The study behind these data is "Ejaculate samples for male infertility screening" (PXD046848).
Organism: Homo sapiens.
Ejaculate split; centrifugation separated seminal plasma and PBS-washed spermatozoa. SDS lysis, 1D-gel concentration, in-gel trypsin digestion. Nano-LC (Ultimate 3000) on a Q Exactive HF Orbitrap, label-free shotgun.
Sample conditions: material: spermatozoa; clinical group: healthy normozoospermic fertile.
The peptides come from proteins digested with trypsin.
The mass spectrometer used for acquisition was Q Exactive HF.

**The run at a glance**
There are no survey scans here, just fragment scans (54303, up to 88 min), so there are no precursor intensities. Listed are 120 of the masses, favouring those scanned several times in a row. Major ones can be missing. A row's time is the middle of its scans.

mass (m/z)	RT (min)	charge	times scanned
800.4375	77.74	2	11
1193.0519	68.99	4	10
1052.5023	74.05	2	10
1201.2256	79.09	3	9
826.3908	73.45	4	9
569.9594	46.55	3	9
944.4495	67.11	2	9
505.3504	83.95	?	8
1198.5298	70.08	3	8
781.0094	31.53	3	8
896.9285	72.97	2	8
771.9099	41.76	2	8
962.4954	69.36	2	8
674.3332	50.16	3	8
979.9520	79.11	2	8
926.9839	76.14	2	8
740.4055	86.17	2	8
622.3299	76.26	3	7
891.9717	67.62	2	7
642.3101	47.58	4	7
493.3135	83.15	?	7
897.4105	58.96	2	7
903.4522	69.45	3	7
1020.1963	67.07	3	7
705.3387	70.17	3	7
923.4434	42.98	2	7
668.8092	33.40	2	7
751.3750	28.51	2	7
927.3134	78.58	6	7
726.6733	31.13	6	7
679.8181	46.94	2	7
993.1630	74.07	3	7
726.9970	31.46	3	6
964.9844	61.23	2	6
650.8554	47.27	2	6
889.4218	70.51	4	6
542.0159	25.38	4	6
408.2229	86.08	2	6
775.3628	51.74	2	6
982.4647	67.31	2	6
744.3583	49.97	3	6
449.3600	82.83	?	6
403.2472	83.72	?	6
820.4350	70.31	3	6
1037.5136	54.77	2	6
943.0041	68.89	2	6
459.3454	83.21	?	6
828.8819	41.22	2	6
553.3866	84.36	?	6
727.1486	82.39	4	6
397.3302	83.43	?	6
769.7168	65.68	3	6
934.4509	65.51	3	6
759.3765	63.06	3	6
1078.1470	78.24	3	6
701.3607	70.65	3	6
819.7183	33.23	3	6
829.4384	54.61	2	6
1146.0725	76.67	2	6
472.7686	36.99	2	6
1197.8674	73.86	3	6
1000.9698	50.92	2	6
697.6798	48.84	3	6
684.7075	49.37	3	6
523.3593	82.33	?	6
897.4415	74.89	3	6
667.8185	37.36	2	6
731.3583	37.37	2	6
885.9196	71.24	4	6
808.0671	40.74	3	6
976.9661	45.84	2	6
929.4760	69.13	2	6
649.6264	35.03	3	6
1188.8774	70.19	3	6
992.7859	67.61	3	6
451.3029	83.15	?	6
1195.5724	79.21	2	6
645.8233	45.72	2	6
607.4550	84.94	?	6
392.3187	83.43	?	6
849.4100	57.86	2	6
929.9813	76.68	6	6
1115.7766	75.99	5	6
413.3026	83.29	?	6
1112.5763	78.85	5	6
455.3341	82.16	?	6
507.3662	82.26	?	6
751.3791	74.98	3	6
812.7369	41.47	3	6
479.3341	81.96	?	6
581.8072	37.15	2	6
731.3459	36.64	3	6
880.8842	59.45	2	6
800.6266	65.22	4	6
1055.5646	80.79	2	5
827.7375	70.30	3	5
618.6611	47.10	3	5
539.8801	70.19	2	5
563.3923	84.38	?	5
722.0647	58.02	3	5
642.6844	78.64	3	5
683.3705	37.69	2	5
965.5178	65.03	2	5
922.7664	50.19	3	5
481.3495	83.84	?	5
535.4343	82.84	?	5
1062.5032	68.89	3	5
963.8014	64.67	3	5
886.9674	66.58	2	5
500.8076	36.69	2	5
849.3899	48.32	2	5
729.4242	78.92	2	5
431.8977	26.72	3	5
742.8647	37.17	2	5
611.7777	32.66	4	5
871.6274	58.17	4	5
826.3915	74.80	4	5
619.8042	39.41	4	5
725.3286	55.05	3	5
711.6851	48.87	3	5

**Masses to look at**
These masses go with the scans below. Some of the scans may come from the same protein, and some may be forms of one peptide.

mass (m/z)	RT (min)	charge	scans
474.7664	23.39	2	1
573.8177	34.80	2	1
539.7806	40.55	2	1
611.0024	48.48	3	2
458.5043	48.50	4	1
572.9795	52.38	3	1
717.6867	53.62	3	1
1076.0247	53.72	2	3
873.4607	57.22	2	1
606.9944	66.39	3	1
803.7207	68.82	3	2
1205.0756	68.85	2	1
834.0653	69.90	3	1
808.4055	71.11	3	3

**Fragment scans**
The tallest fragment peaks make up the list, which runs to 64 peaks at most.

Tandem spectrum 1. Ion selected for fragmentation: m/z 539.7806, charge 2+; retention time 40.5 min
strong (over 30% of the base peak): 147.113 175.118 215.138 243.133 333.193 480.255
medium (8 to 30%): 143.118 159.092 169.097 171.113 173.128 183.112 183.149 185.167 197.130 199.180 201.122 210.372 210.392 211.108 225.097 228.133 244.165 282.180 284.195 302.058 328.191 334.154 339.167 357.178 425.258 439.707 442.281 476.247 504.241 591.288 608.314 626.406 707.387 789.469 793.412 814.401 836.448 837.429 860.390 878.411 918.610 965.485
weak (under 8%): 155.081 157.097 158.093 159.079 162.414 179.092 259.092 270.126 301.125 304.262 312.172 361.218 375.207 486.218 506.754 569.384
Annotated peaks:
a2+	215.138
b2+	243.133
y2+	333.193
y3+	480.255
y1+	147.113
immonium W	159.092
int(EVQ)	357.178
int(EVQ-H2O)	339.167
y4+	608.314
y5+	707.387
int(EVQF)	504.241
y7+	965.485
y4-NH3+	591.288
int(EEVQ)	486.218
Sequences that fit:
#1 LEEVQFWK - almost certain
Source protein: Tektin-1 (TEKT1, Q969V4)

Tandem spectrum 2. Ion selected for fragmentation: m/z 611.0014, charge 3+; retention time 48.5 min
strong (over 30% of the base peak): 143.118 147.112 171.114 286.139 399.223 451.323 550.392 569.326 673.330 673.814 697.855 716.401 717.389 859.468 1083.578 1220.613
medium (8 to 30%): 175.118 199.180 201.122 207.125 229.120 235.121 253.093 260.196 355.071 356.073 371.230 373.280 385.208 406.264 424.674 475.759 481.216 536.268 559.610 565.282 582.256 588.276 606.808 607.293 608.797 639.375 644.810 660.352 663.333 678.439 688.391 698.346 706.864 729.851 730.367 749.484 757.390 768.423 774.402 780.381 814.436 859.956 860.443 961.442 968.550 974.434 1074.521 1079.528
Annotated peaks:
int(GID)	286.139
y10+	1220.613
a2+	143.118
y9+	1083.578
b2+	171.114
y1+	147.112
b4+	399.223
y15++	859.468
y11++	660.352
b13++	729.851
y2+	260.196
a4+	371.230
y8+	968.550
y5+	639.375
y13++	774.402
y3+	373.280
y6+	768.423
Sequences that fit:
#1 IGIDLVHDTVEHELIK - almost certain
Source protein: Tektin-1 (TEKT1, Q969V4)

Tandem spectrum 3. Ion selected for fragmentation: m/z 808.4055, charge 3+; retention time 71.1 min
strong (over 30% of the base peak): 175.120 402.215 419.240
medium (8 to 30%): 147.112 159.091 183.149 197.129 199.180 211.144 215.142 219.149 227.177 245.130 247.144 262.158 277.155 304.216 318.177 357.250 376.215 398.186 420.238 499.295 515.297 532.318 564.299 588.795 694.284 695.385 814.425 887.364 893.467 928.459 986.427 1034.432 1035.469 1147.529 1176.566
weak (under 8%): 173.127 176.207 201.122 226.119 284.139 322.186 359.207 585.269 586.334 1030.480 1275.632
Annotated peaks:
y1+	175.120
a2+	219.149
b5+	532.318
y8+	928.459
y4+	499.295
y7+	814.425
b3+	318.177
b2+	247.144
y11+	1275.632
y5+	586.334
Sequences that fit:
#1 FVALTIDDIC[Carbamidomethyl]FSLNNNSPNIR - highly likely
Source protein: Tektin-1 (TEKT1, Q969V4)

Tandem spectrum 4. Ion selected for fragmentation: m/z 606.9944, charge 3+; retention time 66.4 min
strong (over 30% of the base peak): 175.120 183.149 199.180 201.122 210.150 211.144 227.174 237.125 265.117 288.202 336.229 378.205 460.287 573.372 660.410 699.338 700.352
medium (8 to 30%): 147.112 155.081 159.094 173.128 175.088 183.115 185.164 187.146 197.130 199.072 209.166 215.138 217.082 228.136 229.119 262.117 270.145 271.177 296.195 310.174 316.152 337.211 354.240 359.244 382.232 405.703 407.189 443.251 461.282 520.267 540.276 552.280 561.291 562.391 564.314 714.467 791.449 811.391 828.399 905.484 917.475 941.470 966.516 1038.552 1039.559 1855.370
Annotated peaks:
y6+	660.410
a2+	199.180
y1+	175.120
b2+	227.174
y4+	460.287
y2+	288.202
y5+	573.372
b2-H2O+	209.166
y8+	905.484
y7+	791.449
b4+	443.251
y3+	359.244
int(SEV)	316.152
y2-NH3+	271.177
b3-H2O+	296.195
Sequences that fit:
#1 LLSEVEELNMSLTALR at M+1 - almost certain
Source protein: Tektin-4 (TEKT4, Q8WW24)

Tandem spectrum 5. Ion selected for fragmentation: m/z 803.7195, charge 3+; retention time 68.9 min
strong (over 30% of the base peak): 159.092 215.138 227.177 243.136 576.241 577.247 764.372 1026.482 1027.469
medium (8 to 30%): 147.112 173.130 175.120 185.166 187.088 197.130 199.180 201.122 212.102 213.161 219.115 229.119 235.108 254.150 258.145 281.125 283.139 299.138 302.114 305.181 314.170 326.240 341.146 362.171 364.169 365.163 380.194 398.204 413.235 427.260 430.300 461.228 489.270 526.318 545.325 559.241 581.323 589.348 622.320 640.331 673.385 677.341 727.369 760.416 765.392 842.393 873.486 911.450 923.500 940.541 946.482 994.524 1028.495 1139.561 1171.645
Annotated peaks:
immonium W	159.092
y9+	1026.482
y7+	764.372
b2+	243.136
a2+	215.138
y1+	147.112
y8+	911.450
int(PNS)	299.138
y6+	677.341
int(EPN)	341.146
b7+	727.369
y2-H2O+	258.145
int(PNS-H2O)	281.125
b6+	640.331
y10+	1139.561
int(PNSV)	398.204
b6-H2O+	622.320
y4+	489.270
Sequences that fit:
#1 IEPNSVSLEDWLDFSSTNVEK - almost certain
Source protein: Tektin-1 (TEKT1, Q969V4)

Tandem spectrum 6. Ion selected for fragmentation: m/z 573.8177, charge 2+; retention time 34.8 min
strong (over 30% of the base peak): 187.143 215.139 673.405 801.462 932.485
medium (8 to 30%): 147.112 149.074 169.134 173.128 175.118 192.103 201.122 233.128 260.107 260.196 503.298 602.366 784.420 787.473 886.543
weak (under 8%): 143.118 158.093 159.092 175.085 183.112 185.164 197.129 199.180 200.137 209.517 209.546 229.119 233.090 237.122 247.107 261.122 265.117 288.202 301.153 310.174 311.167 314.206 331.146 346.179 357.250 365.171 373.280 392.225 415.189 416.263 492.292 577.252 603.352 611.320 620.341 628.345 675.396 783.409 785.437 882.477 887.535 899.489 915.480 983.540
Annotated peaks:
a2+	187.143
y8+	932.485
y6+	673.405
y7+	801.462
b2+	215.139
y5+	602.366
y4+	503.298
y1+	175.118
int(MQ)	260.107
y7-NH3+	784.420
b2-H2O+	197.129
int(MQA)	331.146
y7-H2O++	392.225
y3+	416.263
y8-NH3+	915.480
y2+	288.202
y1-NH3+	158.093
b3+	346.179
Sequences that fit:
#1 TIMQAVSQIR - almost certain
Source protein: Tektin-4 (TEKT4, Q8WW24)

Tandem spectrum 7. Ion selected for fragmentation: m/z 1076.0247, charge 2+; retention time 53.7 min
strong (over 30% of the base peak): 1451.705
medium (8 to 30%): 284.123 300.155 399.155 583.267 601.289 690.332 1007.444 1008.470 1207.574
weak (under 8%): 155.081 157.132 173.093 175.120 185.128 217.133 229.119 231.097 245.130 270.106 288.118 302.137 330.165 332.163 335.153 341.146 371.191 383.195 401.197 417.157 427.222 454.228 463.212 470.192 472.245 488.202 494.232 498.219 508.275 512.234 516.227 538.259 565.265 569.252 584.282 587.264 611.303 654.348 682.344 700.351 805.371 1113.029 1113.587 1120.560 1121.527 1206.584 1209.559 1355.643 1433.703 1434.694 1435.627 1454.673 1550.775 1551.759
Annotated peaks:
y12+	1451.705
y5+	690.332
b3+	300.155
y8+	1007.444
b6-H2O+	583.267
b6+	601.289
y10+	1207.574
b5-H2O+	454.228
y1+	175.120
b4+	371.191
y13+	1550.775
int(NLQC[Carbamidomethyl])	516.227
int(TE)	231.097
b5+	472.245
y9+	1120.560
b2+	185.128
int(ATE)	302.137
b7-H2O+	682.344
int(LD)	229.119
int(AT-H2O)	155.081
a2+	157.132
y12-NH3+	1434.694
y12-H2O+	1433.703
b7+	700.351
y2+	335.153
y3+	463.212
y6+	805.371
int(PF-CO)	217.133
int(TEVP)	427.222
int(AT)	173.093
int(PFS)	332.163
int(PF)	245.130
Sequences that fit:
#1 ALDATEVPFSITTDNLQC[Carbamidomethyl]R - almost certain
Source protein: Tektin-4 (TEKT4, Q8WW24)

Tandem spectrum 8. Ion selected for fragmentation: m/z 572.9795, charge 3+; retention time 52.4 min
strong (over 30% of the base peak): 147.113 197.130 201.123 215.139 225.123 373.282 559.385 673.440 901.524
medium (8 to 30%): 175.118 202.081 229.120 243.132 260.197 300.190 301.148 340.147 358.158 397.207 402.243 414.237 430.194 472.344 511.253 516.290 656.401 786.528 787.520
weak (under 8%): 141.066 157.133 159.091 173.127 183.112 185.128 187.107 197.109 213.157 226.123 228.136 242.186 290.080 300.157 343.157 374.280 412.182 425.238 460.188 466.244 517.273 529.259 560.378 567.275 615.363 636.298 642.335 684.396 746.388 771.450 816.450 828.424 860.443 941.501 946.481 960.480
Annotated peaks:
b2+	201.123
y1+	175.118
y3+	402.243
b2-H2O+	183.112
y4+	517.273
a2+	173.127
y5-NH3++	300.157
b7+	771.450
y8+	946.481
b8++	466.244
Sequences that fit:
#1 SIRPGIFC[Carbamidomethyl]IGVDLNR - highly likely
Source protein: Carboxypeptidase A5 (CPA5, Q8WXQ8)

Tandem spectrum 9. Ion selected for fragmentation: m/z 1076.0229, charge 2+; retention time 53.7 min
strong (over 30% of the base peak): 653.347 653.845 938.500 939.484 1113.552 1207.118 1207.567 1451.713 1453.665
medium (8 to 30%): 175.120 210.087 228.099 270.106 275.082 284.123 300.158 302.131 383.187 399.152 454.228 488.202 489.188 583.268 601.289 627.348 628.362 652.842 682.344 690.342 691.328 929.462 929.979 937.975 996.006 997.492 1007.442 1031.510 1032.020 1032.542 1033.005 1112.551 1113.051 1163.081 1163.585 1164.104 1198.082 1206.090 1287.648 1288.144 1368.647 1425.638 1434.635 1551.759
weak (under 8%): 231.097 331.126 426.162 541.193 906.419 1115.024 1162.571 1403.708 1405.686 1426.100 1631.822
The same precursor as scan 7 and at about the same time. Shared peaks include scan 7's b3+, b6+, y1+, y5+, y10+ and y12+.
Annotated peaks:
y12+	1451.713
y10+	1207.567
y1+	175.120
y5+	690.342
b3+	300.158
b6+	601.289
b10+	1031.510
b7-H2O+	682.344
b5-H2O+	454.228
int(TDN)	331.126
y7+	906.419
Sequences that fit:
#1 ALDATEVPFSITTDNLQC[Carbamidomethyl]R - almost certain
Source protein: Tektin-4 (TEKT4, Q8WW24)

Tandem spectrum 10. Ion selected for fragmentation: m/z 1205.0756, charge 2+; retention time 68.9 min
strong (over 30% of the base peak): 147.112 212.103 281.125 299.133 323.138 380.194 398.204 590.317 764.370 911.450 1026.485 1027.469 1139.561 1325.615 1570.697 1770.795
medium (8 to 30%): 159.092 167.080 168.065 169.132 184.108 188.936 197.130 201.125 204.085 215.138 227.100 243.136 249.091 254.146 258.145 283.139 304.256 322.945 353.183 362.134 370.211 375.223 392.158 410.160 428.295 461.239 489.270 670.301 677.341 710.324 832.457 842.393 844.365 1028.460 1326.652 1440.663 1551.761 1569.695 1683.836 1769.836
Same neutral mass as scan 5, in a different charge state and at about the same time. Recurring here: scan 5's b2+, y1+, y4+, y6+, y7+, y8+, y9+ and y10+.
Annotated peaks:
int(PNS)	299.133
y9+	1026.485
y8+	911.450
int(PNS-H2O)	281.125
y7+	764.370
y11+	1325.615
y10+	1139.561
y5+	590.317
y13+ isotope	1570.697
int(PNSV)	398.204
y1+	147.112
y6+	677.341
y12+	1440.663
y2-H2O+	258.145
y13+	1569.695
y15+	1769.836
a2+	215.138
b2+	243.136
y4+	489.270
y3+	375.223
b7-NH3+	710.324
immonium W	159.092
Sequences that fit:
#1 IEPNSVSLEDWLDFSSTNVEK - almost certain
Source protein: Tektin-1 (TEKT1, Q969V4)

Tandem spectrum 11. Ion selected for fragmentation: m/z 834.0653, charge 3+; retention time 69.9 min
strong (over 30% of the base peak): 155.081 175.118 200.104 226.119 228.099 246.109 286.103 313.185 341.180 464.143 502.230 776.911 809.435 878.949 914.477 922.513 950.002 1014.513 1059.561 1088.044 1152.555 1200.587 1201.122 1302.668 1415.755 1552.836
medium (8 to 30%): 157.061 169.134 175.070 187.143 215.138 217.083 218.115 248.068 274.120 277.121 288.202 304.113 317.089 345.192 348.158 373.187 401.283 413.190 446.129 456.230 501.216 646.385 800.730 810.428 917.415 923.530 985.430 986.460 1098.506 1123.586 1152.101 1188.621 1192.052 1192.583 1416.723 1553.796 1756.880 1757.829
Annotated peaks: none made
Sequences that fit: not identified
Several fragments fit a peptide of similar m/z: SGTIC[Carbamidomethyl]SSELPGAFEAAGFHLNEHLYNMIIR, charge 4, m/z 834.40; its peaks: y1+ 175.118, b3+ 246.109, y2+ 288.202, y6+ 809.435, y7+ 922.513, y9+ 1188.621, y10+ 1302.668, y11+ 1415.755

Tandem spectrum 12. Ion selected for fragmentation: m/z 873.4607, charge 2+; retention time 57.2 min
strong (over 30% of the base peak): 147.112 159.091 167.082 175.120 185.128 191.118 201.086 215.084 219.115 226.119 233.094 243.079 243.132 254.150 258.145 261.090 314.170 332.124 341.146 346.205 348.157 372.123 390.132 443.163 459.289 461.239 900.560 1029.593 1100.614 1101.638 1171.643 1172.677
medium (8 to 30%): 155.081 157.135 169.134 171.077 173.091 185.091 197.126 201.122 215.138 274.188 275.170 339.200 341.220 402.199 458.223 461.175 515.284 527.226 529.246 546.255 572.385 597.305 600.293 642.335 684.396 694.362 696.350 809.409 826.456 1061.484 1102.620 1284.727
Annotated peaks:
b2-H2O+	243.079
b3-H2O+	372.123
y4+	459.289
y10+	1100.614
b2+	261.090
b4-H2O+	443.163
y3+	346.205
a2+	233.094
int(EAL)	314.170
y8+	900.560
y9+	1029.593
b3+	390.132
y1+	147.112
int(MEA)	332.124
y2-NH3+	258.145
y5+	572.385
b4+	461.175
y2+	275.170
y12+	1284.727
int(ETNL)	458.223
Sequences that fit:
#1 EMEALAAETNLLLAQK at M+1 - almost certain
Source protein: Tektin-4 (TEKT4, Q8WW24)

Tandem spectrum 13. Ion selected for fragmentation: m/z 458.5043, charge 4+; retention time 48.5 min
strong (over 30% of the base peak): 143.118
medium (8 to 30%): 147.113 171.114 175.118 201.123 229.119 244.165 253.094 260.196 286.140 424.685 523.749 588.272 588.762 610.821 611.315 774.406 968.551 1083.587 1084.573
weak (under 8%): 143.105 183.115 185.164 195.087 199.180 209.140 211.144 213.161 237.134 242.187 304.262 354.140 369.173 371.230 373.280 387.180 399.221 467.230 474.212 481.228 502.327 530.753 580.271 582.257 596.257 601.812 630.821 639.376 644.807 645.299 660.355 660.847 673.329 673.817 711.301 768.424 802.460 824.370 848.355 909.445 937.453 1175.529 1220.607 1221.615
The same neutral mass as scan 2, at another charge and at about the same time. The peaks in common include that scan's y3+, y5+, y6+, y8+, y9+, y10+, y11++ and y13++.
Annotated peaks:
a2+	143.118
y10++	610.821
b2+	171.114
int(TV)	201.123
y1+	147.113
int(GID)	286.140
int(ID)	229.119
y13++	774.406
int(HD)	253.094
y9+	1083.587
y2+	260.196
y8+	968.551
int(VH)	237.134
y11++	660.355
y5+	639.376
int(LV-CO)	185.164
y6+	768.424
y10-H2O++	601.812
y4+	502.327
y3+	373.280
y10+ isotope	1221.615
y10+	1220.607
y2-H2O+	242.187
b4+	399.221
a4+	371.230
int(HDT)	354.140
int(LV)	213.161
int(VH-CO)	209.140
Sequences that fit:
#1 IGIDLVHDTVEHELIK - almost certain
Source protein: Tektin-1 (TEKT1, Q969V4)

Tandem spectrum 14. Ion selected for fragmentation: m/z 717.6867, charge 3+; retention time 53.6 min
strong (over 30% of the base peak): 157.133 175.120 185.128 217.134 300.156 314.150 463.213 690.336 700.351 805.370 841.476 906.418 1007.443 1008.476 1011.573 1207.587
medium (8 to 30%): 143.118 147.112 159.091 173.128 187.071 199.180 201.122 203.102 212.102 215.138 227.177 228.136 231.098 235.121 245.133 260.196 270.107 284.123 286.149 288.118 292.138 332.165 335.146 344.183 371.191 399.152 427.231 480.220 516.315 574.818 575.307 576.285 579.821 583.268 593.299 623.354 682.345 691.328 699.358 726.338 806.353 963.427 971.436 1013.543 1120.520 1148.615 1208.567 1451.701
The same neutral mass as scan 7, at another charge and at about the same time. The peaks in common include scan 7's y1+, y2+, y3+, y5+, y6+, y8+, y10+ and y12+.
Annotated peaks:
y8+	1007.443
a2+	157.133
y5+	690.336
y1+	175.120
y7+	906.418
y6+	805.370
y3+	463.213
b3+	300.156
b2+	185.128
b7+	700.351
y10+	1207.587
int(TE)	231.098
y12+	1451.701
int(SI)	201.122
y2+	335.146
int(DAT-H2O)	270.107
int(NL)	228.136
int(IT)	215.138
b7-H2O+	682.345
int(TT)	203.102
y9+	1120.520
int(SI-CO)	173.128
y4+	576.285
b6-H2O+	583.268
y12++	726.338
int(DAT)	288.118
int(DA)	187.071
b4+	371.191
Sequences that fit:
#1 ALDATEVPFSITTDNLQC[Carbamidomethyl]R - almost certain
Source protein: Tektin-4 (TEKT4, Q8WW24)

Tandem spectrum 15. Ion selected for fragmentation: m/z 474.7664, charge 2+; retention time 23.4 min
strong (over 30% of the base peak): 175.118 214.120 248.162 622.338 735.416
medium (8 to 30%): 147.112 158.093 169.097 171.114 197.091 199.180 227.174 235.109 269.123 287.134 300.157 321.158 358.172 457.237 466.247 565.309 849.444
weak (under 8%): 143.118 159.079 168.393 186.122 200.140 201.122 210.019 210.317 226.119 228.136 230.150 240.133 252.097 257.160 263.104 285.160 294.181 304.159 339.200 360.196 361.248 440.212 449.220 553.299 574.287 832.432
Annotated peaks:
y1+	175.118
y6+	622.338
b2+	214.120
y7+	735.416
y4+	466.247
int(LG)	171.114
int(AY)	235.109
y8+	849.444
y1-NH3+	158.093
b2-NH3+	197.091
y5+	565.309
y2-NH3+	321.158
a2+	186.122
int(NL-CO)	200.140
int(LG-CO)	143.118
y4-NH3+	449.220
y8-NH3+	832.432
int(NL)	228.136
Sequences that fit:
#1 VNLGVGAYR - almost certain
Source protein: Aspartate aminotransferase, cytoplasmic (GOT1, P17174)

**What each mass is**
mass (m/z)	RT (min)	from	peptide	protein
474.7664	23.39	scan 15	VNLGVGAYR	GOT1
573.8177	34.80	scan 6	TIMQAVSQIR	TEKT4
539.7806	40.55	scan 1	LEEVQFWK	TEKT1
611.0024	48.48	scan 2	IGIDLVHDTVEHELIK	TEKT1
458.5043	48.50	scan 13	IGIDLVHDTVEHELIK	TEKT1
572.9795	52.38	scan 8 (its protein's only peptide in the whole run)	SIRPGIFC[Carbamidomethyl]IGVDLNR	CPA5 (rests on one peptide)
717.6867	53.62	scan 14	ALDATEVPFSITTDNLQC[Carbamidomethyl]R	TEKT4
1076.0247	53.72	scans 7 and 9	ALDATEVPFSITTDNLQC[Carbamidomethyl]R	TEKT4
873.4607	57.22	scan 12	EMEALAAETNLLLAQK at M+1	TEKT4
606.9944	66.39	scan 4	LLSEVEELNMSLTALR at M+1	TEKT4
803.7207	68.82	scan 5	IEPNSVSLEDWLDFSSTNVEK	TEKT1
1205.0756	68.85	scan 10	IEPNSVSLEDWLDFSSTNVEK	TEKT1
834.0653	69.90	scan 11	unknown	-
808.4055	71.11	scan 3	FVALTIDDIC[Carbamidomethyl]FSLNNNSPNIR	TEKT1

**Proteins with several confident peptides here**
- Scans 1, 2, 3, 5, 10 and 13: 4 peptides of Tektin-1 (TEKT1, Q969V4). These scans cover residues 67-74, 123-138, 179-199 and 207-227 of its 418 residues.
- Scans 4, 6, 7, 9, 12 and 14: 4 peptides of Tektin-4 (TEKT4, Q8WW24). These scans cover residues 108-123, 129-147, 181-190 and 365-380 of its 435 residues.